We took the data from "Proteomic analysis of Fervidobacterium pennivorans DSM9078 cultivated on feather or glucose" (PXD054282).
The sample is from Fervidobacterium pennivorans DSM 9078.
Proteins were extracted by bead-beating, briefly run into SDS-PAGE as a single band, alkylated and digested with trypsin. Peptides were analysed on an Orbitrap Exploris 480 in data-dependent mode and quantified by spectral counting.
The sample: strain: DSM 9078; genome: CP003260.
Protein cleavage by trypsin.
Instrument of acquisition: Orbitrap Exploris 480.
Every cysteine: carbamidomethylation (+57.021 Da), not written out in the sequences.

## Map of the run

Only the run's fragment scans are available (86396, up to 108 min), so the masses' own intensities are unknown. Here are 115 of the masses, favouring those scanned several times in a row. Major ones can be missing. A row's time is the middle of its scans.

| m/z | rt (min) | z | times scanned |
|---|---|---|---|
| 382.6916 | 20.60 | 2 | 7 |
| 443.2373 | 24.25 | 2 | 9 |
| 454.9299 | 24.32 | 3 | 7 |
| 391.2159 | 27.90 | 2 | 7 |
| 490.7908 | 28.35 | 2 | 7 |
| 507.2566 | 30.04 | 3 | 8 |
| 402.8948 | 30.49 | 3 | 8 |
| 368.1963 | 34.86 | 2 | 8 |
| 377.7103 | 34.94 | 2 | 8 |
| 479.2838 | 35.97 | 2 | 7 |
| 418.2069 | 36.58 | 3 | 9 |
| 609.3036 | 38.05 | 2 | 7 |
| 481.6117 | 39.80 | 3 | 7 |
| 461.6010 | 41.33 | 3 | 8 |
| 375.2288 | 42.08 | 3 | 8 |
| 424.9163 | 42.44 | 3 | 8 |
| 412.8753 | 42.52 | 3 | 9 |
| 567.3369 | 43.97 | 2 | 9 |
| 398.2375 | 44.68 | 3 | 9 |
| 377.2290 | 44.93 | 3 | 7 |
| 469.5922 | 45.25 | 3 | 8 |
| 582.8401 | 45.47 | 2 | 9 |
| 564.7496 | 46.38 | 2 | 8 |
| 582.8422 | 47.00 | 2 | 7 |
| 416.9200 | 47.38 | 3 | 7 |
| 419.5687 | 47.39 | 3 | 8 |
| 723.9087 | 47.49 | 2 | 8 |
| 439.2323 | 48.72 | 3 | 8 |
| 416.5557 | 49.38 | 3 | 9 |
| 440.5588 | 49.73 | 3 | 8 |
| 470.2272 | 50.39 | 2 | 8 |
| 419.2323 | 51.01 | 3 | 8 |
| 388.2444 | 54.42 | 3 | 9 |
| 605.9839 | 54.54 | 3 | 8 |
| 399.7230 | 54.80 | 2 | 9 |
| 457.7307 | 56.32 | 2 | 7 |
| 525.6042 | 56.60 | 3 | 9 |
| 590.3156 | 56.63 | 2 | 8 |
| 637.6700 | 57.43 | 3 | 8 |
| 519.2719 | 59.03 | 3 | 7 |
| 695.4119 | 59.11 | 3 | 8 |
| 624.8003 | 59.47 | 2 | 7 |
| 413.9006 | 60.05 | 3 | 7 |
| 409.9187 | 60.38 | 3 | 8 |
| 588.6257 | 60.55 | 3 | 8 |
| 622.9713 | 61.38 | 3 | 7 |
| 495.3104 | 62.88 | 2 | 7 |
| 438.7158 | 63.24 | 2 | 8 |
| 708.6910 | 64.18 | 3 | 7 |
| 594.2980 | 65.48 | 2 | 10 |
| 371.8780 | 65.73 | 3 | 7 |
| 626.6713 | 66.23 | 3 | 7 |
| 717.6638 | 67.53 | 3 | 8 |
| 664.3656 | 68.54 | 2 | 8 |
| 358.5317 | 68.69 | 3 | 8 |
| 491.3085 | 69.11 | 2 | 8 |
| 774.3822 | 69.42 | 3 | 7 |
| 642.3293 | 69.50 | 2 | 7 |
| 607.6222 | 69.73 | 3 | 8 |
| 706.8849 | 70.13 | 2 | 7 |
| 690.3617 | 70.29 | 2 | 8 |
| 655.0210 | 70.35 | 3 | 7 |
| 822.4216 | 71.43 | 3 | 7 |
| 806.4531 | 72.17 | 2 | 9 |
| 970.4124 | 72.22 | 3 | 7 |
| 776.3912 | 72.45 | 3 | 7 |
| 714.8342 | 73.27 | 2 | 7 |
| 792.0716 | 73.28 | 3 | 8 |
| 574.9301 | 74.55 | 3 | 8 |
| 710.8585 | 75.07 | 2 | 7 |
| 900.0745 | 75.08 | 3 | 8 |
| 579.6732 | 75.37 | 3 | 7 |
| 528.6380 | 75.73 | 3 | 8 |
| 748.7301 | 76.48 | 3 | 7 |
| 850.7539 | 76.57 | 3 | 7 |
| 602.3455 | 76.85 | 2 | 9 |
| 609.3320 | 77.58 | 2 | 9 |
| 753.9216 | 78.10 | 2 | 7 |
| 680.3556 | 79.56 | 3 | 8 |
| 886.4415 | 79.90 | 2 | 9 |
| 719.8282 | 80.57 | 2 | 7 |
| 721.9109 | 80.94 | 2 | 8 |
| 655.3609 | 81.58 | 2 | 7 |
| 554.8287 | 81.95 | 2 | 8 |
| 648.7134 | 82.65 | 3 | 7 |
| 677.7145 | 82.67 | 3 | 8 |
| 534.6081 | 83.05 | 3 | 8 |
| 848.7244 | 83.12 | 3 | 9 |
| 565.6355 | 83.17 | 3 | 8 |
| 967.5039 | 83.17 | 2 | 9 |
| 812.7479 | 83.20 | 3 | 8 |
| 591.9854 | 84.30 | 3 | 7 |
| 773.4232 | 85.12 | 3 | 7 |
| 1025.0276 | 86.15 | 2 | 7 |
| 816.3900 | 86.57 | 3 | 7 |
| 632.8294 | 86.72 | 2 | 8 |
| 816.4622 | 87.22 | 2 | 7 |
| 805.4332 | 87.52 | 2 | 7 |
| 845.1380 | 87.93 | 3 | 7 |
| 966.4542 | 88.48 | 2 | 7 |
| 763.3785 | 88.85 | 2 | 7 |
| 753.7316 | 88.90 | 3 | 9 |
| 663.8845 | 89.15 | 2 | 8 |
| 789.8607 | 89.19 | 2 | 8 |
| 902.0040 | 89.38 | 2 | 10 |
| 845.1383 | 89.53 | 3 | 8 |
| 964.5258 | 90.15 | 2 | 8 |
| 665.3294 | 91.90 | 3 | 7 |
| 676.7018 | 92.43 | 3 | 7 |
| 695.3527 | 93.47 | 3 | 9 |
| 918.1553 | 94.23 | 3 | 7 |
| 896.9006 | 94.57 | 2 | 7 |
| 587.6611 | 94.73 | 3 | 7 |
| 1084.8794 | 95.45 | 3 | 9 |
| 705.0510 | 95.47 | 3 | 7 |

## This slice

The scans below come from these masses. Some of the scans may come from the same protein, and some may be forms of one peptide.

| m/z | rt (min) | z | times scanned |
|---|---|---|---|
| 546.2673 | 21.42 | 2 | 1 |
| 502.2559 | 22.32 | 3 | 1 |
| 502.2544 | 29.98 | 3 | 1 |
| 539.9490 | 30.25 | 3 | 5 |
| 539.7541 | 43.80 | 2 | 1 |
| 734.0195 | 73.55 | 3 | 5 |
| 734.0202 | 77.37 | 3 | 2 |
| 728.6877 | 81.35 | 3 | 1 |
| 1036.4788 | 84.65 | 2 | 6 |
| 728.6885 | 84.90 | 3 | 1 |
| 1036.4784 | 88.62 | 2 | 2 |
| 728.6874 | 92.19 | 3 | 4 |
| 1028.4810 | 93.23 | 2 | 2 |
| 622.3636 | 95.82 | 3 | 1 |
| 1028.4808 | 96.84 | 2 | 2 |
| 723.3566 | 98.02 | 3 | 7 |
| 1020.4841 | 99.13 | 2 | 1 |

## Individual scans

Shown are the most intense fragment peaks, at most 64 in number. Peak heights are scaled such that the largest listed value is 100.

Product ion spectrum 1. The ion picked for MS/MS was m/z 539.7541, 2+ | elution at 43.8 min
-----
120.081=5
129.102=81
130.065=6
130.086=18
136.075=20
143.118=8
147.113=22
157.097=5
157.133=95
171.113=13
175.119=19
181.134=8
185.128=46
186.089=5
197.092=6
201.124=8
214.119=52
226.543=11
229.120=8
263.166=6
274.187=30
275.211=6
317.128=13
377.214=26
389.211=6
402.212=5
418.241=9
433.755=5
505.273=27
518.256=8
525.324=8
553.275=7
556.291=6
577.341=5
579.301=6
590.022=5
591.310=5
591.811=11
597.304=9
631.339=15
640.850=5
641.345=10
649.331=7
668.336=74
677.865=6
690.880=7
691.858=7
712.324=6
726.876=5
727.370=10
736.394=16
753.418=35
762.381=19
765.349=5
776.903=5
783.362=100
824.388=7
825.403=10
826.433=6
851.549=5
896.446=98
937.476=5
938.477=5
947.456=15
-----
Explained peaks: 175.119 = y(1); 274.187 = y(2); 317.128 = b(3); 389.211 = y(3); 518.256 = y(4); 631.339 = y(5); 762.381 = y(6); 947.456 = y(8)
First choice: MGQMLEDVR
Reliability: 90%

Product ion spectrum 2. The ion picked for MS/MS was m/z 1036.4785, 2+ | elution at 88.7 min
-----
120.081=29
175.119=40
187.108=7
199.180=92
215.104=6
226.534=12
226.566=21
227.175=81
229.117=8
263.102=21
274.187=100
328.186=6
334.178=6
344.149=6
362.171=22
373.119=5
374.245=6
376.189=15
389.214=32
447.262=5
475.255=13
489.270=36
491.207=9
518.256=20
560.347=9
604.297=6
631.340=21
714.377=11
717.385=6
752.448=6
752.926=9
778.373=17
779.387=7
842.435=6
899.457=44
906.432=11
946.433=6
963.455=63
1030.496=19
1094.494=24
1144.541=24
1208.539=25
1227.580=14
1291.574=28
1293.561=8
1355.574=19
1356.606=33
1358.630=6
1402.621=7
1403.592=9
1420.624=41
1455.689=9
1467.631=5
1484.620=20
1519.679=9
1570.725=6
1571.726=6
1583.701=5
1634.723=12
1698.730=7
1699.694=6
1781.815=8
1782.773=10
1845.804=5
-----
Compared with scan 1, this peptide measures about 993.45 Da heavier. The peaks in common include scan 1's y(1), y(2), y(3), y(4) and y(5).
Explained peaks: 120.081 = imm. F; 175.119 = y(1); 187.108 = internal-DV-CO; 199.180 = a(2); 215.104 = internal-DV; 227.175 = b(2); 229.117 = internal-VE; 263.102 = internal-FD; 274.187 = y(2); 362.171 = internal-FDV; 374.245 = b(3); 376.189 = internal-IFD; 389.214 = y(3); 475.255 = internal-IFDV; 489.270 = b(4); 518.256 = y(4); 631.340 = y(5); 714.377 = y(6)-CH4SO; 717.385 = b(6); 778.373 = y(6); 842.435 = y(7)-CH4SO; 899.457 = y(8)-CH4SO; 906.432 = y(7); 946.433 = y(8)-NH3; 963.455 = y(8); 1030.496 = y(9)-CH4SO; 1094.494 = y(9); 1144.541 = y(10)-CH4SO; 1208.539 = y(10); 1291.574 = y(11)-CH4SO; 1355.574 = y(11); 1420.624 = y(12)-CH4SO; 1484.620 = y(12); 1519.679 = y(13)-CH4SO; 1634.723 = y(14)-CH4SO
First choice: LIFDVEM[+15.9949]NMGQM[+15.9949]LEDVR
Reliability: 99%

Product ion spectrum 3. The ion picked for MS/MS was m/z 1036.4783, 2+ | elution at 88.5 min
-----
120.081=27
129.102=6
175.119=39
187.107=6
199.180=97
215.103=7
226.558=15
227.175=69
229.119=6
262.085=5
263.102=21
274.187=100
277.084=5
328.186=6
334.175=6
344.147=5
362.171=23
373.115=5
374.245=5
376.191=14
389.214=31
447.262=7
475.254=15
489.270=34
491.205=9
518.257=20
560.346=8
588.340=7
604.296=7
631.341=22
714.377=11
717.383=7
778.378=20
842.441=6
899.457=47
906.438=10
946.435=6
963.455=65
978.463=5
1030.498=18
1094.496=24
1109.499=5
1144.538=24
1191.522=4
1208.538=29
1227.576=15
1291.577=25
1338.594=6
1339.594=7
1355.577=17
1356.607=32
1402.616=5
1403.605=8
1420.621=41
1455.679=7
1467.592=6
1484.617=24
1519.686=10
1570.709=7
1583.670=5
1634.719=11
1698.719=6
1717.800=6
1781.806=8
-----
The same precursor as scan 2 and at about the same time. Recurring here: that scan's y(5), y(6), y(7), y(8), y(9), y(10), y(11) and y(12).
Explained peaks: 120.081 = imm. F; 175.119 = y(1); 187.107 = internal-DV-CO; 199.180 = a(2); 215.103 = internal-DV; 227.175 = b(2); 229.119 = internal-VE; 262.085 = internal-M[+15.9949]N; 263.102 = internal-FD; 274.187 = y(2); 277.084 = internal-EM[+15.9949]; 344.147 = internal-DVE; 362.171 = internal-FDV; 374.245 = b(3); 389.214 = y(3); 475.254 = internal-IFDV; 489.270 = b(4); 518.257 = y(4); 560.346 = a(5); 588.340 = b(5); 631.341 = y(5); 714.377 = y(6)-CH4SO; 717.383 = b(6); 778.378 = y(6); 842.441 = y(7)-CH4SO; 899.457 = y(8)-CH4SO; 906.438 = y(7); 946.435 = y(8)-NH3; 963.455 = y(8); 978.463 = b(8); 1030.498 = y(9)-CH4SO; 1094.496 = y(9); 1109.499 = b(9); 1144.538 = y(10)-CH4SO; 1191.522 = y(10)-NH3; 1208.538 = y(10); 1291.577 = y(11)-CH4SO; 1355.577 = y(11); 1420.621 = y(12)-CH4SO; 1467.592 = y(12)-NH3; 1484.617 = y(12); 1519.686 = y(13)-CH4SO; 1634.719 = y(14)-CH4SO; 1698.719 = y(14)
First choice: LIFDVEM[+15.9949]NMGQM[+15.9949]LEDVR
Reliability: 99%

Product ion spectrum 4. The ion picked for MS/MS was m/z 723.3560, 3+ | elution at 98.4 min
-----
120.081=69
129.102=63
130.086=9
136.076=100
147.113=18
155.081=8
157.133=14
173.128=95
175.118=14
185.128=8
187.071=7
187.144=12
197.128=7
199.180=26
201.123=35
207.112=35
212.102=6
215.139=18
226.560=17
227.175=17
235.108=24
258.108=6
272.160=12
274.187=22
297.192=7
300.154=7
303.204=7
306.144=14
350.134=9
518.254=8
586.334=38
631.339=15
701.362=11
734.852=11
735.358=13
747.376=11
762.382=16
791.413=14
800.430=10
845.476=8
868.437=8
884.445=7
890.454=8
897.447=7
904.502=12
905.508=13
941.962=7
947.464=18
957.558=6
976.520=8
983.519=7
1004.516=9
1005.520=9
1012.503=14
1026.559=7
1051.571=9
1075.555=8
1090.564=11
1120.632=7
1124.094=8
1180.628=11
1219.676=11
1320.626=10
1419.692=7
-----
Relative to scan 1, this peptide measures about 1089.55 Da heavier. The peaks in common include scan 1's y(1), y(2), y(4), y(5), y(6) and y(8).
Explained peaks: 120.081 = imm. F; 175.118 = y(1); 274.187 = y(2); 518.254 = y(4); 631.339 = y(5); 762.382 = y(6); 845.476 = b(7); 890.454 = y(7); 947.464 = y(8); 976.520 = b(8); 1090.564 = b(9)
First choice: KLIFDVEMNMGQMLEDVR
Reliability: 99%
Probable co-eluting peptide: SIAYAIKVDEAGFVDPWGVK [z=3] - 147.113 = y(1); 201.123 = b(2); 272.160 = b(3); 303.204 = y(3); 586.334 = y(5); 701.362 = y(6); 800.430 = y(7); 1004.516 = y(9); 1075.555 = y(10)

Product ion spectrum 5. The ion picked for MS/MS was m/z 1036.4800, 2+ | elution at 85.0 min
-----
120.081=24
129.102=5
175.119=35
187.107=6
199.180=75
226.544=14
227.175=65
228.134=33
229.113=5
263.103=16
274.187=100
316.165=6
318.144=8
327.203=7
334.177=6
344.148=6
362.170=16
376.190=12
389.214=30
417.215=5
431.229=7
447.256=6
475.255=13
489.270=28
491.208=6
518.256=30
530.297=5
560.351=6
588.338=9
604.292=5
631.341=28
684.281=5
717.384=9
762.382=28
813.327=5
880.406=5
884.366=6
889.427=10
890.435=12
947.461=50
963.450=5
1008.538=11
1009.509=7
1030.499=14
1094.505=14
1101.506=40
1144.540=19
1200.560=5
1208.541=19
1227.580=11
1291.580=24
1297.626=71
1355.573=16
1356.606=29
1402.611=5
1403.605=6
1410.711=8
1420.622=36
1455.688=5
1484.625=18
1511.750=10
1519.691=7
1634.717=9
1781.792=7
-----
The same precursor as scan 2, but 4 min earlier. A modification may sit on another residue here, which would move the fragments between the two sites. Recurring here: that scan's y(2), y(3), y(4), y(5), y(9), y(10), y(11) and y(12).
Explained peaks: 120.081 = imm. F; 175.119 = y(1); 199.180 = a(2); 227.175 = b(2); 263.103 = internal-FD; 274.187 = y(2); 344.148 = internal-DVE; 362.170 = internal-FDV; 389.214 = y(3); 475.255 = internal-IFDV; 489.270 = b(4); 518.256 = y(4); 588.338 = b(5); 631.341 = y(5); 717.384 = b(6); 762.382 = y(6); 890.435 = y(7); 947.461 = y(8); 1030.499 = y(9)-CH4SO; 1094.505 = y(9); 1144.540 = y(10)-CH4SO; 1208.541 = y(10); 1291.580 = y(11)-CH4SO; 1355.573 = y(11); 1420.622 = y(12)-CH4SO; 1484.625 = y(12); 1519.691 = y(13)-CH4SO; 1634.717 = y(14)-CH4SO; 1781.792 = y(15)-CH4SO
First choice: LIFDVEM[+15.9949]NM[+15.9949]GQMLEDVR
Reliability: 99%
Probable co-eluting peptide: VQVSFTLPVPDGDEAVEAAK [z=2] - 228.134 = b(2); 327.203 = b(3); 889.427 = y(9); 1101.506 = y(11); 1297.626 = y(13); 1410.711 = y(14); 1511.750 = y(15)

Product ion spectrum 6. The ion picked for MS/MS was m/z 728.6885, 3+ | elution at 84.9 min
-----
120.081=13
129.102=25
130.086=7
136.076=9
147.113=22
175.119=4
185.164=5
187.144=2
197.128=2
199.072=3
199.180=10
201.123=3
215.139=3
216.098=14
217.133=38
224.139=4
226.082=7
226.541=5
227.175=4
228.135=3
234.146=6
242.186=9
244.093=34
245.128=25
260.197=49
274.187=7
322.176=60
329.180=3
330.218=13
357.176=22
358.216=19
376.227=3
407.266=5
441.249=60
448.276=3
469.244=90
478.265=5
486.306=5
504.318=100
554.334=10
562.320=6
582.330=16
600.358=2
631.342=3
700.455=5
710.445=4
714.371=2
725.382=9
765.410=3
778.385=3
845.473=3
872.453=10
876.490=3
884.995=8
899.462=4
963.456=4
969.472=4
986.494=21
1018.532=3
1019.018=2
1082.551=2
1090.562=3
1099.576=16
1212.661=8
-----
Relative to scan 4, this peptide measures about 16.00 Da heavier. The peaks in common include scan 4's b(7), b(9), y(1), y(2) and y(5). Moved by the same mass: scan 4's y(8) to 963.456.
Explained peaks: 120.081 = imm. F; 175.119 = y(1); 242.186 = b(2); 274.187 = y(2); 631.342 = y(5); 845.473 = b(7); 899.462 = y(8)-CH4SO; 963.456 = y(8); 1090.562 = b(9)
First choice: KLIFDVEMNMGQM[+15.9949]LEDVR
Reliability: 90%
Probable co-eluting peptide: NELLNFYNTLSK [z=2] - 147.113 = y(1); 234.146 = y(2); 244.093 = b(2); 357.176 = b(3); 448.276 = y(4); 562.320 = y(5); 725.382 = y(6); 872.453 = y(7); 986.494 = y(8); 1099.576 = y(9); 1212.661 = y(10)

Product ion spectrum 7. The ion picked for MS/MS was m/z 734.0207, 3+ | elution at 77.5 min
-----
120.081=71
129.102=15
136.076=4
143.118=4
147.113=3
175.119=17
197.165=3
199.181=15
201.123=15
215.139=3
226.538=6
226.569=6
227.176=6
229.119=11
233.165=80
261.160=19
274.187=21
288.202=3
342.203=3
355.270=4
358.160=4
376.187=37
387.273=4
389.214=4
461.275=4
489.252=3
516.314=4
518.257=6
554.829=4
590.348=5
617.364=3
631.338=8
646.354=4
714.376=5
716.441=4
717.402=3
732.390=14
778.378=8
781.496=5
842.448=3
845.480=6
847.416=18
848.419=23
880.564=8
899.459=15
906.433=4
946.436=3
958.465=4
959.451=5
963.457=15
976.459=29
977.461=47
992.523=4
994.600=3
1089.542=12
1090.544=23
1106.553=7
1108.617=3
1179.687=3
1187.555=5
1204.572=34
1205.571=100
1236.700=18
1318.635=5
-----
Compared with scan 6, the neutral mass is about 16.00 Da heavier. Recurring here: scan 6's b(7), y(1), y(2), y(5) and y(8). Moved by the same mass: that scan's b(9) to 1106.553.
Explained peaks: 120.081 = imm. F; 175.119 = y(1); 274.187 = y(2); 355.270 = b(3); 358.160 = internal-LED; 389.214 = y(3); 518.257 = y(4); 617.364 = b(5); 631.338 = y(5); 714.376 = y(6)-CH4SO; 716.441 = b(6); 778.378 = y(6); 845.480 = b(7); 899.459 = y(8)-CH4SO; 906.433 = y(7); 946.436 = y(8)-NH3; 963.457 = y(8); 992.523 = b(8); 1089.542 = b(9)-NH3; 1106.553 = b(9)
First choice: KLIFDVEM[+15.9949]NMGQM[+15.9949]LEDVR
Reliability: 98%
Probable co-eluting peptide: FIDIEDSEEVLR [z=2] - 261.160 = b(2); 288.202 = y(2); 376.187 = b(3); 387.273 = y(3); 516.314 = y(4); 732.390 = y(6); 847.416 = y(7); 976.459 = y(8); 1204.572 = y(10)

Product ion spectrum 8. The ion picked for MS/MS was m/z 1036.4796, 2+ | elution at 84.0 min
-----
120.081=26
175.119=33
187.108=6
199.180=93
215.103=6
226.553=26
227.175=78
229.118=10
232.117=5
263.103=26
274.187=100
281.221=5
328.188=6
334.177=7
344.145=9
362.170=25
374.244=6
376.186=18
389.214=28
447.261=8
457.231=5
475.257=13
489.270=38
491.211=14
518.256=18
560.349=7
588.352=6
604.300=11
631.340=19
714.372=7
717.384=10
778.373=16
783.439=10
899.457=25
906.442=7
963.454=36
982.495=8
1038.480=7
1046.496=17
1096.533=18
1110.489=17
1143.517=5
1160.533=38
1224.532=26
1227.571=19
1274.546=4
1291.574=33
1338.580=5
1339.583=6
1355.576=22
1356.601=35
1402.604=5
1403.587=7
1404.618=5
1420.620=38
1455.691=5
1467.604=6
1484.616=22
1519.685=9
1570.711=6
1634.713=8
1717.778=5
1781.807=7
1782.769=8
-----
The same precursor as scan 5. A modification may sit on another residue here, which would move the fragments between the two sites. The peaks in common include scan 5's b(6), y(1), y(2), y(3), y(4), y(5), y(11) and y(12).
Explained peaks: 120.081 = imm. F; 175.119 = y(1); 187.108 = internal-DV-CO; 199.180 = a(2); 215.103 = internal-DV; 227.175 = b(2); 229.118 = internal-VE; 263.103 = internal-FD; 274.187 = y(2); 344.145 = internal-DVE; 362.170 = internal-FDV; 374.244 = b(3); 376.186 = internal-IFD; 389.214 = y(3); 457.231 = internal-LEDV; 475.257 = internal-IFDV; 489.270 = b(4); 491.211 = internal-FDVE; 518.256 = y(4); 631.340 = y(5); 714.372 = y(6)-CH4SO; 717.384 = b(6); 778.373 = y(6); 899.457 = y(8)-CH4SO; 906.442 = y(7); 963.454 = y(8); 1046.496 = y(9)-CH4SO; 1110.489 = y(9); 1160.533 = y(10)-CH4SO; 1224.532 = y(10); 1291.574 = y(11)-CH4SO; 1355.576 = y(11); 1420.620 = y(12)-CH4SO; 1484.616 = y(12); 1519.685 = y(13)-CH4SO; 1634.713 = y(14)-CH4SO
First choice: LIFDVEMNM[+15.9949]GQM[+15.9949]LEDVR
Reliability: 99%

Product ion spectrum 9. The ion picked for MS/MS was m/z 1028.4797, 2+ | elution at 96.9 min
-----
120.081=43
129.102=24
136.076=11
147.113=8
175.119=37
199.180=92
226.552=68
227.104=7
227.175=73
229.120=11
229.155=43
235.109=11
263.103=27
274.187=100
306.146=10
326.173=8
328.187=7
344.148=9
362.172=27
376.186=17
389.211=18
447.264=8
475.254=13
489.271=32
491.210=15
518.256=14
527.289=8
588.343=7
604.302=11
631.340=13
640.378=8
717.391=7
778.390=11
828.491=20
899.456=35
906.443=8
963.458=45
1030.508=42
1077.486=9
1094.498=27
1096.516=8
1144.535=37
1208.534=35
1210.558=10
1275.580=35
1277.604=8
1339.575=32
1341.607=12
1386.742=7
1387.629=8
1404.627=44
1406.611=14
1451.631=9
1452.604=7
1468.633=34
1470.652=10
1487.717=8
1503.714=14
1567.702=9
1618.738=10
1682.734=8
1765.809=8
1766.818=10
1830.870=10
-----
Compared with scan 3, the neutral mass is about 16.00 Da lighter. Shared peaks include that scan's y(3), y(4), y(5), y(6), y(7), y(8), y(9) and y(10). Moved by the same mass: that scan's y(11) to 1339.575, y(12) to 1468.633, y(14) to 1682.734.
Explained peaks: 120.081 = imm. F; 175.119 = y(1); 199.180 = a(2); 227.175 = b(2); 229.120 = internal-VE; 235.109 = internal-FD-CO; 263.103 = internal-FD; 274.187 = y(2); 344.148 = internal-DVE; 362.172 = internal-FDV; 376.186 = internal-IFD; 389.211 = y(3); 475.254 = internal-IFDV; 489.271 = b(4); 518.256 = y(4); 588.343 = b(5); 631.340 = y(5); 717.391 = b(6); 778.390 = y(6); 899.456 = y(8)-CH4SO; 906.443 = y(7); 963.458 = y(8); 1077.486 = y(9)-NH3; 1094.498 = y(9); 1144.535 = y(10)-CH4SO; 1208.534 = y(10); 1275.580 = y(11)-CH4SO; 1339.575 = y(11); 1404.627 = y(12)-CH4SO; 1468.633 = y(12); 1567.702 = y(13); 1682.734 = y(14)
First choice: LIFDVEMNMGQM[+15.9949]LEDVR
Reliability: 99%

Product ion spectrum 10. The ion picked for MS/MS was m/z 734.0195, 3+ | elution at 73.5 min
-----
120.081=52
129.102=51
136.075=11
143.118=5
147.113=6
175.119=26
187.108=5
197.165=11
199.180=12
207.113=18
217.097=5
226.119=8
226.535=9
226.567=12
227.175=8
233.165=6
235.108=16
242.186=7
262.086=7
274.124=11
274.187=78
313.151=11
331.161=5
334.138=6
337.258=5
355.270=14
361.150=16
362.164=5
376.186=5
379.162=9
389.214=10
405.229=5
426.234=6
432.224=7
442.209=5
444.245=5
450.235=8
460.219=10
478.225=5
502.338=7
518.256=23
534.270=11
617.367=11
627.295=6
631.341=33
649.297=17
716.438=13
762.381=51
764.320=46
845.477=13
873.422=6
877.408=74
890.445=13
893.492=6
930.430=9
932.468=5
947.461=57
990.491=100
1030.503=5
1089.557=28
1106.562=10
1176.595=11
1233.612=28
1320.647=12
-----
Same precursor as scan 7, but 4 min earlier. A modification may sit on another residue here, which would move the fragments between the two sites. The peaks in common include that scan's b(6), b(7), b(9), y(1), y(2), y(3), y(4) and y(5).
Explained peaks: 120.081 = imm. F; 175.119 = y(1); 199.180 = internal-LI-CO; 227.175 = internal-LI; 242.186 = b(2); 262.086 = internal-M[+15.9949]N; 274.187 = y(2); 337.258 = b(3)-H2O; 355.270 = b(3); 376.186 = internal-IFD; 389.214 = y(3); 502.338 = b(4); 518.256 = y(4); 617.367 = b(5); 627.295 = b(10)++; 631.341 = y(5); 716.438 = b(6); 762.381 = y(6); 845.477 = b(7); 890.445 = y(7); 930.430 = y(8)-NH3; 947.461 = y(8); 1030.503 = y(9)-CH4SO; 1106.562 = b(9)
First choice: KLIFDVEM[+15.9949]NM[+15.9949]GQMLEDVR
Reliability: 99%
Probable co-eluting peptide: FSGSVLIDDEVMR [z=2] - 235.108 = b(2); 379.162 = b(4); 405.229 = y(3); 534.270 = y(4); 649.297 = y(5); 764.320 = y(6); 877.408 = y(7); 990.491 = y(8); 1089.557 = y(9); 1176.595 = y(10); 1233.612 = y(11); 1320.647 = y(12)

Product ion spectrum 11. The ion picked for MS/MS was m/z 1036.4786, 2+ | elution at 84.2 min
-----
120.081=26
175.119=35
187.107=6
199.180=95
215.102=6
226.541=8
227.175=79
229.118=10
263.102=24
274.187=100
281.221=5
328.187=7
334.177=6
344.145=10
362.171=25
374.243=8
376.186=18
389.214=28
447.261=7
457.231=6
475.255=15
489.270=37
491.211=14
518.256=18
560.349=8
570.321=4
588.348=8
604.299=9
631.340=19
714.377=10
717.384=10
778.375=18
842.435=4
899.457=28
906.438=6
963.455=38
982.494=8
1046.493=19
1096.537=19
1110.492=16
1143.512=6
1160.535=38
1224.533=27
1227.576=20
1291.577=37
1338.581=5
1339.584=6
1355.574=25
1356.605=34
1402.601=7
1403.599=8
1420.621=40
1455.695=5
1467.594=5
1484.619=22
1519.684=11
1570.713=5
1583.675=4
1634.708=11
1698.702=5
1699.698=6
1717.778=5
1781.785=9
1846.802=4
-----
Same precursor as scan 2, but 5 min earlier. A modification may sit on another residue here, which would move the fragments between the two sites. Shared peaks include scan 2's y(3), y(4), y(5), y(6), y(7), y(8), y(11) and y(12).
Explained peaks: 120.081 = imm. F; 175.119 = y(1); 187.107 = internal-DV-CO; 199.180 = a(2); 215.102 = internal-DV; 227.175 = b(2); 229.118 = internal-VE; 263.102 = internal-FD; 274.187 = y(2); 344.145 = internal-DVE; 362.171 = internal-FDV; 374.243 = b(3); 376.186 = internal-IFD; 389.214 = y(3); 457.231 = internal-LEDV; 475.255 = internal-IFDV; 489.270 = b(4); 491.211 = internal-FDVE; 518.256 = y(4); 631.340 = y(5); 714.377 = y(6)-CH4SO; 717.384 = b(6); 778.375 = y(6); 842.435 = y(7)-CH4SO; 899.457 = y(8)-CH4SO; 906.438 = y(7); 963.455 = y(8); 1046.493 = y(9)-CH4SO; 1110.492 = y(9); 1160.535 = y(10)-CH4SO; 1224.533 = y(10); 1291.577 = y(11)-CH4SO; 1355.574 = y(11); 1420.621 = y(12)-CH4SO; 1467.594 = y(12)-NH3; 1484.619 = y(12); 1519.684 = y(13)-CH4SO; 1583.675 = y(13); 1634.708 = y(14)-CH4SO; 1698.702 = y(14); 1699.698 = y(14) iso1; 1781.785 = y(15)-CH4SO
First choice: LIFDVEMNM[+15.9949]GQM[+15.9949]LEDVR
Reliability: 99%

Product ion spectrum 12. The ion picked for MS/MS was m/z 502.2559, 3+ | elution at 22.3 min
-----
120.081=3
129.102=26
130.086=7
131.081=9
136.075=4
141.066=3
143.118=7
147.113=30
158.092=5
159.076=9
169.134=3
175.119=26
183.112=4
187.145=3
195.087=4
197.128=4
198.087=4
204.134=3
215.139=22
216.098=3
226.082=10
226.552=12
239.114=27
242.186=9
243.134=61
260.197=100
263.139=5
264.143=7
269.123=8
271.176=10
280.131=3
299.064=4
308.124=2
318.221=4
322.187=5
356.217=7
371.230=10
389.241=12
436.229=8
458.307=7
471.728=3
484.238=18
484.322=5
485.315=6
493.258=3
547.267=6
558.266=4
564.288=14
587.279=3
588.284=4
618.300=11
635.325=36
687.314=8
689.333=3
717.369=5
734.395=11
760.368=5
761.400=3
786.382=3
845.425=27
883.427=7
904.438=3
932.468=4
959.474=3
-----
Explained peaks: 136.075 = imm. Y; 143.118 = a(2); 158.092 = y(1)-NH3; 175.119 = y(1); 547.267 = b(10)-NH3++; 558.266 = y(4); 687.314 = y(5); 717.369 = y(12)++; 786.382 = y(6); 883.427 = y(7)
First choice: AVKDHAPVEYYGR
Reliability: 80%
Could also be: anything else 20%

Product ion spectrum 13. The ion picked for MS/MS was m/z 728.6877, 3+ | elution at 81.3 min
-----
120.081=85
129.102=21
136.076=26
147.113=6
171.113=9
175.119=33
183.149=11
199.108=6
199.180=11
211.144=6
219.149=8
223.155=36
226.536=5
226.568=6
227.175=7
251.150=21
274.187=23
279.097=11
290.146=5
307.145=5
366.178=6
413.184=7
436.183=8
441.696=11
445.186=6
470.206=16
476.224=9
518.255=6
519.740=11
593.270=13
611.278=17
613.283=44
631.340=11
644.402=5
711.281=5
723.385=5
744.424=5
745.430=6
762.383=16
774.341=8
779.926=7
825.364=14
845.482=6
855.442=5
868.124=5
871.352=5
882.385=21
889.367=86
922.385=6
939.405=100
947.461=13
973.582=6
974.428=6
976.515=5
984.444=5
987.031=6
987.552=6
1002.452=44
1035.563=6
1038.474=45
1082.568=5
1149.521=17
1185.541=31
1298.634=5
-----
Same precursor as scan 6, but 4 min earlier. A modification may sit on another residue here, which would move the fragments between the two sites. Recurring here: scan 6's b(7), y(1), y(2) and y(5).
Explained peaks: 120.081 = imm. F; 175.119 = y(1); 274.187 = y(2); 518.255 = y(4); 631.340 = y(5); 762.383 = y(6); 845.482 = b(7); 947.461 = y(8); 976.515 = b(8)
First choice: KLIFDVEMNM[+15.9949]GQMLEDVR
Reliability: 85%
Could also be: anything else 15%

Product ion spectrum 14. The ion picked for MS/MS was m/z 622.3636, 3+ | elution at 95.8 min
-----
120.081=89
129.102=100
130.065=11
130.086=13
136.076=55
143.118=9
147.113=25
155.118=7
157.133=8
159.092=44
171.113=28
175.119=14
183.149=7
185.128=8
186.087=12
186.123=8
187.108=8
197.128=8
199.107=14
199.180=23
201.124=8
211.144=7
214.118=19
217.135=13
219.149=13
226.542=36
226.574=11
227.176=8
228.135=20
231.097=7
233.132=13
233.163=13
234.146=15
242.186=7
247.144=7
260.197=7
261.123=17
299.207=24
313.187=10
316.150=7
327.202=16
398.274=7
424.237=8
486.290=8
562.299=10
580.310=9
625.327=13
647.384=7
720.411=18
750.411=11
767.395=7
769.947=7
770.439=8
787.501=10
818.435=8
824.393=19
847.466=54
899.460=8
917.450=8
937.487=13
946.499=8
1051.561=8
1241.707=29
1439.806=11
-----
Explained peaks: 129.102 = y(1)-H2O; 130.086 = y(1)-NH3; 143.118 = a(2); 147.113 = y(1); 171.113 = b(2); 228.135 = b(3); 234.146 = y(2); 299.207 = a(4); 327.202 = b(4); 720.411 = y(13)++; 769.947 = y(14)++; 787.501 = y(7); 818.435 = b(9)-H2O; 1241.707 = y(11); 1439.806 = y(13)
First choice: LGGVVPTPDEILQALKSK
Reliability: 90%

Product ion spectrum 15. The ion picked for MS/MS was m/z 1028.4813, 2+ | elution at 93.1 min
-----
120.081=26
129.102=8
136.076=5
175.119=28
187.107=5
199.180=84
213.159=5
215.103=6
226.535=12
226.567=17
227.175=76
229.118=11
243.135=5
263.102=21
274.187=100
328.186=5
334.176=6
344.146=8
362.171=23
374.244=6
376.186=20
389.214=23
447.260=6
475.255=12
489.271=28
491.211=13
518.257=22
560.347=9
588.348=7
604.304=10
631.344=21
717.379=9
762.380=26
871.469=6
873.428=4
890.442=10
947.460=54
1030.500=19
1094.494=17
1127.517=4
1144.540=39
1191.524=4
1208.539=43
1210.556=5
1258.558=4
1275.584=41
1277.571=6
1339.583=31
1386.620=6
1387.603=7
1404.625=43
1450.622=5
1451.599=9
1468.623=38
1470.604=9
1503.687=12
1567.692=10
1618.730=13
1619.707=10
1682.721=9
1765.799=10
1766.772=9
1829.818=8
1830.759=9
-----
The same precursor as scan 9, but 4 min earlier. A modification may sit on another residue here, which would move the fragments between the two sites. The peaks in common include scan 9's y(4), y(5), y(9), y(10), y(11), y(12), y(13) and y(14).
Explained peaks: 120.081 = imm. F; 175.119 = y(1); 187.107 = internal-DV-CO; 199.180 = a(2); 215.103 = internal-DV; 227.175 = b(2); 229.118 = internal-VE; 243.135 = internal-LE; 263.102 = internal-FD; 274.187 = y(2); 344.146 = internal-DVE; 362.171 = internal-FDV; 374.244 = b(3); 376.186 = internal-IFD; 389.214 = y(3); 475.255 = internal-IFDV; 489.271 = b(4); 491.211 = internal-FDVE; 518.257 = y(4); 631.344 = y(5); 717.379 = b(6); 762.380 = y(6); 890.442 = y(7); 947.460 = y(8); 1030.500 = y(9)-CH4SO; 1094.494 = y(9); 1144.540 = y(10)-CH4SO; 1191.524 = y(10)-NH3; 1208.539 = y(10); 1275.584 = y(11)-CH4SO; 1339.583 = y(11); 1404.625 = y(12)-CH4SO; 1450.622 = y(12)-H2O; 1451.599 = y(12)-NH3; 1468.623 = y(12); 1503.687 = y(13)-CH4SO; 1567.692 = y(13); 1618.730 = y(14)-CH4SO; 1682.721 = y(14); 1765.799 = y(15)-CH4SO
First choice: LIFDVEMNM[+15.9949]GQMLEDVR
Reliability: 99%

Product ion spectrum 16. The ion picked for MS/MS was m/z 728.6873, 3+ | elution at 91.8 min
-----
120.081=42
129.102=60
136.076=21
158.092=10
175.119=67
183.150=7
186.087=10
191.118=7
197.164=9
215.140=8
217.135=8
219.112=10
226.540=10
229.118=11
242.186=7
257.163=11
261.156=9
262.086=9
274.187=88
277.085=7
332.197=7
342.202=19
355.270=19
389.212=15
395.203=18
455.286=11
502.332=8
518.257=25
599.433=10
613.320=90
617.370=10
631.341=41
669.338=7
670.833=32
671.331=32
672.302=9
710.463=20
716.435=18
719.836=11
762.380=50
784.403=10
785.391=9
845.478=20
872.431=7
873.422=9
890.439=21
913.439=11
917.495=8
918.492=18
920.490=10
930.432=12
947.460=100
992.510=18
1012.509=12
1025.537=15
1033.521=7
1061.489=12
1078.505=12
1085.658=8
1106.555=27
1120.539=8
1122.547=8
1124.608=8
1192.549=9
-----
The same precursor as scan 13, but 10 min later. A modification may sit on another residue here, which would move the fragments between the two sites. Recurring here: that scan's b(7), y(1), y(2), y(4), y(5), y(6) and y(8).
Explained peaks: 120.081 = imm. F; 158.092 = y(1)-NH3; 175.119 = y(1); 186.087 = internal-GQ; 229.118 = internal-VE; 242.186 = b(2); 257.163 = y(2)-NH3; 262.086 = internal-M[+15.9949]N; 274.187 = y(2); 277.085 = internal-EM[+15.9949]; 355.270 = b(3); 389.212 = y(3); 518.257 = y(4); 617.370 = b(5); 631.341 = y(5); 716.435 = b(6); 762.380 = y(6); 845.478 = b(7); 872.431 = y(7)-H2O; 873.422 = y(7)-NH3; 890.439 = y(7); 930.432 = y(8)-NH3; 947.460 = y(8); 992.510 = b(8); 1078.505 = y(9); 1106.555 = b(9); 1192.549 = y(10)
First choice: KLIFDVEM[+15.9949]NMGQMLEDVR
Reliability: 99%

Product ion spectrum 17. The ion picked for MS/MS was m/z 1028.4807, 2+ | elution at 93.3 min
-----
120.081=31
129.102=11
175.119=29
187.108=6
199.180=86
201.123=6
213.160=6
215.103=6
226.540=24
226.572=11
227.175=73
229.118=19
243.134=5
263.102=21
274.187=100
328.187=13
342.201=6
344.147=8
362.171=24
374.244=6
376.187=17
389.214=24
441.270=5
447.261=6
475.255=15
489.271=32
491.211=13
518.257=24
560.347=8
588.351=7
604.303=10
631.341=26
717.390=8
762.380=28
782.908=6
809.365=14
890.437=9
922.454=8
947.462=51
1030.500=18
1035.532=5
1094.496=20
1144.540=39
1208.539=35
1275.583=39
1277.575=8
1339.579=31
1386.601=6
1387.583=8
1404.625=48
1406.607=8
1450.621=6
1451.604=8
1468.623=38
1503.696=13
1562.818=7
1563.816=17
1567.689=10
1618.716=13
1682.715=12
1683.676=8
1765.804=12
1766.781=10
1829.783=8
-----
The same precursor as scan 15 and at about the same time. Recurring here: that scan's y(7), y(8), y(9), y(10), y(11), y(12), y(13) and y(14).
Explained peaks: 120.081 = imm. F; 175.119 = y(1); 187.108 = internal-DV-CO; 199.180 = a(2); 201.123 = internal-VE-CO; 215.103 = internal-DV; 227.175 = b(2); 229.118 = internal-VE; 243.134 = internal-LE; 263.102 = internal-FD; 274.187 = y(2); 344.147 = internal-DVE; 362.171 = internal-FDV; 374.244 = b(3); 376.187 = internal-IFD; 389.214 = y(3); 475.255 = internal-IFDV; 489.271 = b(4); 491.211 = internal-FDVE; 518.257 = y(4); 631.341 = y(5); 762.380 = y(6); 890.437 = y(7); 947.462 = y(8); 1030.500 = y(9)-CH4SO; 1094.496 = y(9); 1144.540 = y(10)-CH4SO; 1208.539 = y(10); 1275.583 = y(11)-CH4SO; 1339.579 = y(11); 1404.625 = y(12)-CH4SO; 1450.621 = y(12)-H2O; 1451.604 = y(12)-NH3; 1468.623 = y(12); 1503.696 = y(13)-CH4SO; 1567.689 = y(13); 1618.716 = y(14)-CH4SO; 1682.715 = y(14); 1829.783 = y(15)
First choice: LIFDVEMNM[+15.9949]GQMLEDVR
Reliability: 99%

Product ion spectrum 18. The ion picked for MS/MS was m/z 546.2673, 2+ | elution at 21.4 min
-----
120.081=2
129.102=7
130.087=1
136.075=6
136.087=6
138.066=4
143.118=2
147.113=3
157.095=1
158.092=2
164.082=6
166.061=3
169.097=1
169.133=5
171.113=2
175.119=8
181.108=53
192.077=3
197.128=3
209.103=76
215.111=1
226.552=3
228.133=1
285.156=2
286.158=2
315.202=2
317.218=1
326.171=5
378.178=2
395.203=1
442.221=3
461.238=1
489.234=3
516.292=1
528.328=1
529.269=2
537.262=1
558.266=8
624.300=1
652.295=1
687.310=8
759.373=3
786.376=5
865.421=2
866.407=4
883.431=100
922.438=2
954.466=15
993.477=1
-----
Explained peaks: 136.075 = imm. Y; 158.092 = y(1)-NH3; 169.097 = internal-AP; 169.133 = internal-PV-CO; 175.119 = y(1); 181.108 = a(2); 197.128 = internal-PV; 209.103 = b(2); 215.111 = y(2)-NH3; 326.171 = internal-PVE; 378.178 = y(3)-NH3; 395.203 = y(3); 442.221 = y(7)++; 489.234 = internal-PVEY; 537.262 = precursor-H2O++; 558.266 = y(4); 652.295 = internal-PVEYY; 687.310 = y(5); 786.376 = y(6); 865.421 = y(7)-H2O; 866.407 = y(7)-NH3; 883.431 = y(7); 954.466 = y(8)
First choice: HAPVEYYGR
Reliability: 99%

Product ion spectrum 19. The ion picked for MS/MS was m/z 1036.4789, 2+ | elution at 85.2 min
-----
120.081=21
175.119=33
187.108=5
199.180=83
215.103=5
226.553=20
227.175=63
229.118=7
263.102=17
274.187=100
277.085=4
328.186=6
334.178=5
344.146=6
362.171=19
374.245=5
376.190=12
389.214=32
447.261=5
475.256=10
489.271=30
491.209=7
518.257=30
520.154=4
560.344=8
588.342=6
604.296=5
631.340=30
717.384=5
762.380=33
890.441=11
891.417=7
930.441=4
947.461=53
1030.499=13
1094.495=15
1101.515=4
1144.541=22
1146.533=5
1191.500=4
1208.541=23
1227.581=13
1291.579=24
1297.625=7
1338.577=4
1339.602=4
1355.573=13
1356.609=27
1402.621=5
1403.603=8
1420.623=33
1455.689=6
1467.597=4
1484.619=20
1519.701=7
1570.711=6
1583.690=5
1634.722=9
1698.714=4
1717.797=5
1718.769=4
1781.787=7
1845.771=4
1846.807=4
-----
The same precursor as scan 11. A modification may sit on another residue here, which would move the fragments between the two sites. The peaks in common include that scan's y(2), y(3), y(4), y(5), y(11), y(12), y(13) and y(14).
Explained peaks: 120.081 = imm. F; 175.119 = y(1); 187.108 = internal-DV-CO; 199.180 = a(2); 215.103 = internal-DV; 227.175 = b(2); 229.118 = internal-VE; 263.102 = internal-FD; 274.187 = y(2); 277.085 = internal-EM[+15.9949]; 344.146 = internal-DVE; 362.171 = internal-FDV; 374.245 = b(3); 389.214 = y(3); 475.256 = internal-IFDV; 489.271 = b(4); 518.257 = y(4); 560.344 = a(5); 588.342 = b(5); 631.340 = y(5); 717.384 = b(6); 762.380 = y(6); 890.441 = y(7); 930.441 = y(8)-NH3; 947.461 = y(8); 1030.499 = y(9)-CH4SO; 1094.495 = y(9); 1144.541 = y(10)-CH4SO; 1208.541 = y(10); 1291.579 = y(11)-CH4SO; 1355.573 = y(11); 1420.623 = y(12)-CH4SO; 1467.597 = y(12)-NH3; 1484.619 = y(12); 1583.690 = y(13); 1634.722 = y(14)-CH4SO; 1698.714 = y(14); 1781.787 = y(15)-CH4SO; 1845.771 = y(15)
First choice: LIFDVEM[+15.9949]NM[+15.9949]GQMLEDVR
Reliability: 99%

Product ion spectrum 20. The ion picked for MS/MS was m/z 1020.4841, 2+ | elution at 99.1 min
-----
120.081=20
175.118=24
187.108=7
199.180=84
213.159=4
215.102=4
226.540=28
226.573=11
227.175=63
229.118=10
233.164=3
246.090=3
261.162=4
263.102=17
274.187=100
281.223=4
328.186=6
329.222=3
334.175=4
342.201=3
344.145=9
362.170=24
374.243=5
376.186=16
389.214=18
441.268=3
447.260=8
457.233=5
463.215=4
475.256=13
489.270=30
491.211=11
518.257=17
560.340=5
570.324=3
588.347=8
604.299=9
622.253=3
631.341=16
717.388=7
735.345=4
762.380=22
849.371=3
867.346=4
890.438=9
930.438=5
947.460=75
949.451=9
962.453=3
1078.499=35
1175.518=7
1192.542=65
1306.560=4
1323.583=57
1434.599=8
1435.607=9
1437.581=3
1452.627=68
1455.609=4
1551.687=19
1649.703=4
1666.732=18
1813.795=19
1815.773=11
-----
Against scan 9, the neutral mass is about 15.99 Da lighter. Recurring here: scan 9's b(2), b(4), y(1), y(2), y(3), y(4) and y(5). Moved by the same mass: that scan's y(7) to 890.438, y(8) to 947.460, y(9) to 1078.499, y(10) to 1192.542, y(11) to 1323.583.
Explained peaks: 120.081 = imm. F; 175.118 = y(1); 187.108 = internal-DV-CO; 199.180 = a(2); 215.102 = internal-DV; 227.175 = b(2); 229.118 = internal-VE; 246.090 = internal-MN; 263.102 = internal-FD; 274.187 = y(2); 344.145 = internal-DVE; 362.170 = internal-FDV; 374.243 = b(3); 376.186 = internal-IFD; 389.214 = y(3); 475.256 = internal-IFDV; 489.270 = b(4); 491.211 = internal-FDVE; 518.257 = y(4); 570.324 = b(5)-H2O; 631.341 = y(5); 762.380 = y(6); 890.438 = y(7); 930.438 = y(8)-NH3; 947.460 = y(8); 1078.499 = y(9); 1175.518 = y(10)-NH3; 1192.542 = y(10); 1306.560 = y(11)-NH3; 1323.583 = y(11); 1435.607 = y(12)-NH3; 1452.627 = y(12); 1551.687 = y(13); 1649.703 = y(14)-NH3; 1666.732 = y(14); 1813.795 = y(15)
First choice: LIFDVEMNMGQMLEDVR
Reliability: 99%

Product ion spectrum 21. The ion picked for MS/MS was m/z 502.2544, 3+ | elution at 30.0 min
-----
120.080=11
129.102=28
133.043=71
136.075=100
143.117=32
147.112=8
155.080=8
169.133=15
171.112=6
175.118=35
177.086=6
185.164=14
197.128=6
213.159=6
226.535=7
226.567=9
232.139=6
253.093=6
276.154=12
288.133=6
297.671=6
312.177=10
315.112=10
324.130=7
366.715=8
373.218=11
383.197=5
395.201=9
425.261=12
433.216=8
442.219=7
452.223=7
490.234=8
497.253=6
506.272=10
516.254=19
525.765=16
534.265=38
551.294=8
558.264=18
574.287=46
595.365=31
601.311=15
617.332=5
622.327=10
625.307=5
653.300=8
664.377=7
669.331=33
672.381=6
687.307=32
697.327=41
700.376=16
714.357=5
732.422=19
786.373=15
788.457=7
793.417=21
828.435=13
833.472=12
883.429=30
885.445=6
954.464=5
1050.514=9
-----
Compared with scan 18, the neutral mass is about 413.22 Da heavier. The peaks in common include scan 18's y(1), y(3), y(4), y(5), y(6), y(7), y(7)++ and y(8). Shifted by that mass: scan 18's b(2) to 622.327 (b(6) here).
Explained peaks: 136.075 = imm. Y; 143.117 = a(2); 171.112 = b(2); 175.118 = y(1); 232.139 = y(2); 324.130 = internal-DHA; 395.201 = y(3); 433.216 = y(7)-H2O++; 442.219 = y(7)++; 452.223 = internal-KDHA; 534.265 = b(5)-NH3; 551.294 = b(5); 558.264 = y(4); 622.327 = b(6); 687.307 = y(5); 786.373 = y(6); 883.429 = y(7); 954.464 = y(8)
First choice: AVKDHAPVEYYGR
Reliability: 99%

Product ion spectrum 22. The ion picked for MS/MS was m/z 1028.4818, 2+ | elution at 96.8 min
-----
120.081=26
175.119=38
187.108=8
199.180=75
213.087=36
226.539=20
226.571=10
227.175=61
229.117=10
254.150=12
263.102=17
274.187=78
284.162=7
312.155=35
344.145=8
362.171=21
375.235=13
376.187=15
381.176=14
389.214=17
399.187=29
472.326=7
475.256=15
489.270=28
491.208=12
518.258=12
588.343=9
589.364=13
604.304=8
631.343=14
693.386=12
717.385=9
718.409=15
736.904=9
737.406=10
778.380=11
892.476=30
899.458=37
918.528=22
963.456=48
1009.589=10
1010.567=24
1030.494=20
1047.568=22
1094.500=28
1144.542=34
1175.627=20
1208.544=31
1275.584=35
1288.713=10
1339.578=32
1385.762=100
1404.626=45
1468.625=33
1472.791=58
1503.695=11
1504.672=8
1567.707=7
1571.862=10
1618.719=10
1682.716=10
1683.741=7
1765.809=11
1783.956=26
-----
The same precursor as scan 15, but 4 min later. A modification may sit on another residue here, which would move the fragments between the two sites. The peaks in common include scan 15's y(4), y(5), y(9), y(10), y(11), y(12), y(13) and y(14).
Explained peaks: 120.081 = imm. F; 175.119 = y(1); 199.180 = a(2); 227.175 = b(2); 274.187 = y(2); 344.145 = internal-DVE; 362.171 = internal-FDV; 376.187 = internal-IFD; 389.214 = y(3); 475.256 = internal-IFDV; 489.270 = b(4); 518.258 = y(4); 588.343 = b(5); 631.343 = y(5); 717.385 = b(6); 778.380 = y(6); 899.458 = y(8)-CH4SO; 963.456 = y(8); 1030.494 = y(9)-CH4SO; 1094.500 = y(9); 1144.542 = y(10)-CH4SO; 1208.544 = y(10); 1275.584 = y(11)-CH4SO; 1339.578 = y(11); 1404.626 = y(12)-CH4SO; 1468.625 = y(12); 1503.695 = y(13)-CH4SO; 1567.707 = y(13); 1618.719 = y(14)-CH4SO; 1682.716 = y(14)
First choice: LIFDVEMNMGQM[+15.9949]LEDVR
Reliability: 99%

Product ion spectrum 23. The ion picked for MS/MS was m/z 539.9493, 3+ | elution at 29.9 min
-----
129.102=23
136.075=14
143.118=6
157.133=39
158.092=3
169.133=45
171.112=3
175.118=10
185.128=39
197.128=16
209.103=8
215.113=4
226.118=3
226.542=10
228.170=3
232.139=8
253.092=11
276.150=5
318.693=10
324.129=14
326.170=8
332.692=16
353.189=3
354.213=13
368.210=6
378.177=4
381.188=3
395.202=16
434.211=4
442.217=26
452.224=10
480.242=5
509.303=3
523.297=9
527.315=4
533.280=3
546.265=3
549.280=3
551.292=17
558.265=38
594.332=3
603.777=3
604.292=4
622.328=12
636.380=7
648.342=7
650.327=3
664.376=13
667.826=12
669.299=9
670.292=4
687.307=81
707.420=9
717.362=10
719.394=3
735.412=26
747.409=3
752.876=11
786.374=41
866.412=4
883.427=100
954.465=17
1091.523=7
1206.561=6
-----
Relative to scan 21, the neutral mass is about 113.08 Da heavier. The peaks in common include scan 21's y(2), y(3), y(4), y(5), y(6), y(7), y(7)++ and y(8). Moved by the same mass: that scan's b(5) to 664.376 (b(6) here), b(6) to 735.412 (b(7) here).
Explained peaks: 136.075 = imm. Y; 143.118 = internal-AV-CO; 157.133 = a(2); 158.092 = y(1)-NH3; 169.133 = internal-PV-CO; 171.112 = internal-AV; 175.118 = y(1); 185.128 = b(2); 197.128 = internal-PV; 209.103 = internal-HA; 215.113 = y(2)-NH3; 228.170 = internal-VK; 232.139 = y(2); 253.092 = internal-DH; 324.129 = internal-DHA; 326.170 = internal-PVE; 332.692 = b(6)++; 368.210 = b(7)++; 378.177 = y(3)-NH3; 381.188 = internal-KDH; 395.202 = y(3); 442.217 = y(7)++; 452.224 = internal-KDHA; 509.303 = b(5)-H2O; 527.315 = b(5); 546.265 = y(9)++; 558.265 = y(4); 603.777 = y(10)++; 636.380 = a(6); 664.376 = b(6); 667.826 = y(11)++; 669.299 = y(5)-H2O; 687.307 = y(5); 707.420 = a(7); 717.362 = y(12)++; 735.412 = b(7); 752.876 = y(13)++; 786.374 = y(6); 883.427 = y(7); 954.465 = y(8); 1091.523 = y(9)
First choice: LAVKDHAPVEYYGR
Reliability: 99%

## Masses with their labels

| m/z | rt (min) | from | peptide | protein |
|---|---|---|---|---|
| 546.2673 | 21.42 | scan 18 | HAPVEYYGR | 2-oxoacid:ferredoxin oxidoreductase, alpha subunit (H9UAE7) |
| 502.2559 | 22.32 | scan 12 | AVKDHAPVEYYGR (uncertain) | 2-oxoacid:ferredoxin oxidoreductase, alpha subunit (H9UAE7), if the peptide is right |
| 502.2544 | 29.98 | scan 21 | AVKDHAPVEYYGR | 2-oxoacid:ferredoxin oxidoreductase, alpha subunit (H9UAE7) |
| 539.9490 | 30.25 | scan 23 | LAVKDHAPVEYYGR | 2-oxoacid:ferredoxin oxidoreductase, alpha subunit (H9UAE7) |
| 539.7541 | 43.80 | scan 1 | MGQMLEDVR | 2-oxoacid:ferredoxin oxidoreductase, alpha subunit (H9UAE7) |
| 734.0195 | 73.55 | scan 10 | KLIFDVEM[+15.9949]NM[+15.9949]GQMLEDVR | 2-oxoacid:ferredoxin oxidoreductase, alpha subunit (H9UAE7) |
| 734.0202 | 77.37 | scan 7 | KLIFDVEM[+15.9949]NMGQM[+15.9949]LEDVR | 2-oxoacid:ferredoxin oxidoreductase, alpha subunit (H9UAE7) |
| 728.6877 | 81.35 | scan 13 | KLIFDVEMNM[+15.9949]GQMLEDVR | 2-oxoacid:ferredoxin oxidoreductase, alpha subunit (H9UAE7) |
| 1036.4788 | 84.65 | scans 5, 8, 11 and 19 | LIFDVEM[+15.9949]NM[+15.9949]GQMLEDVR | 2-oxoacid:ferredoxin oxidoreductase, alpha subunit (H9UAE7) |
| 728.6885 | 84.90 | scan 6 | KLIFDVEMNMGQM[+15.9949]LEDVR | 2-oxoacid:ferredoxin oxidoreductase, alpha subunit (H9UAE7) |
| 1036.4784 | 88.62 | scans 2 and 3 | LIFDVEM[+15.9949]NMGQM[+15.9949]LEDVR | 2-oxoacid:ferredoxin oxidoreductase, alpha subunit (H9UAE7) |
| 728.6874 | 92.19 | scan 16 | KLIFDVEM[+15.9949]NMGQMLEDVR | 2-oxoacid:ferredoxin oxidoreductase, alpha subunit (H9UAE7) |
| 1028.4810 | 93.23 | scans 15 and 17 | LIFDVEMNM[+15.9949]GQMLEDVR | 2-oxoacid:ferredoxin oxidoreductase, alpha subunit (H9UAE7) |
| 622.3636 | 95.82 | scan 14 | LGGVVPTPDEILQALKSK | 2-oxoacid:ferredoxin oxidoreductase, alpha subunit (H9UAE7) |
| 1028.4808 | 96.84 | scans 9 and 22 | LIFDVEMNMGQM[+15.9949]LEDVR | 2-oxoacid:ferredoxin oxidoreductase, alpha subunit (H9UAE7) |
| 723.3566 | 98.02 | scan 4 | KLIFDVEMNMGQMLEDVR | 2-oxoacid:ferredoxin oxidoreductase, alpha subunit (H9UAE7) |
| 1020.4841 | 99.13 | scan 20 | LIFDVEMNMGQMLEDVR | 2-oxoacid:ferredoxin oxidoreductase, alpha subunit (H9UAE7) |

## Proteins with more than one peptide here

- Scans 1, 2, 3, 4, 5, 6, 7, 8, 9, 10, 11, 13, 14, 15, 16, 17, 18, 19, 20, 21, 22 and 23: 7 peptides of 2-oxoacid:ferredoxin oxidoreductase, alpha subunit (Ferpe_0349, H9UAE7). These scans cover residues 301-350 of its 353 residues. Scan 12 may belong here too.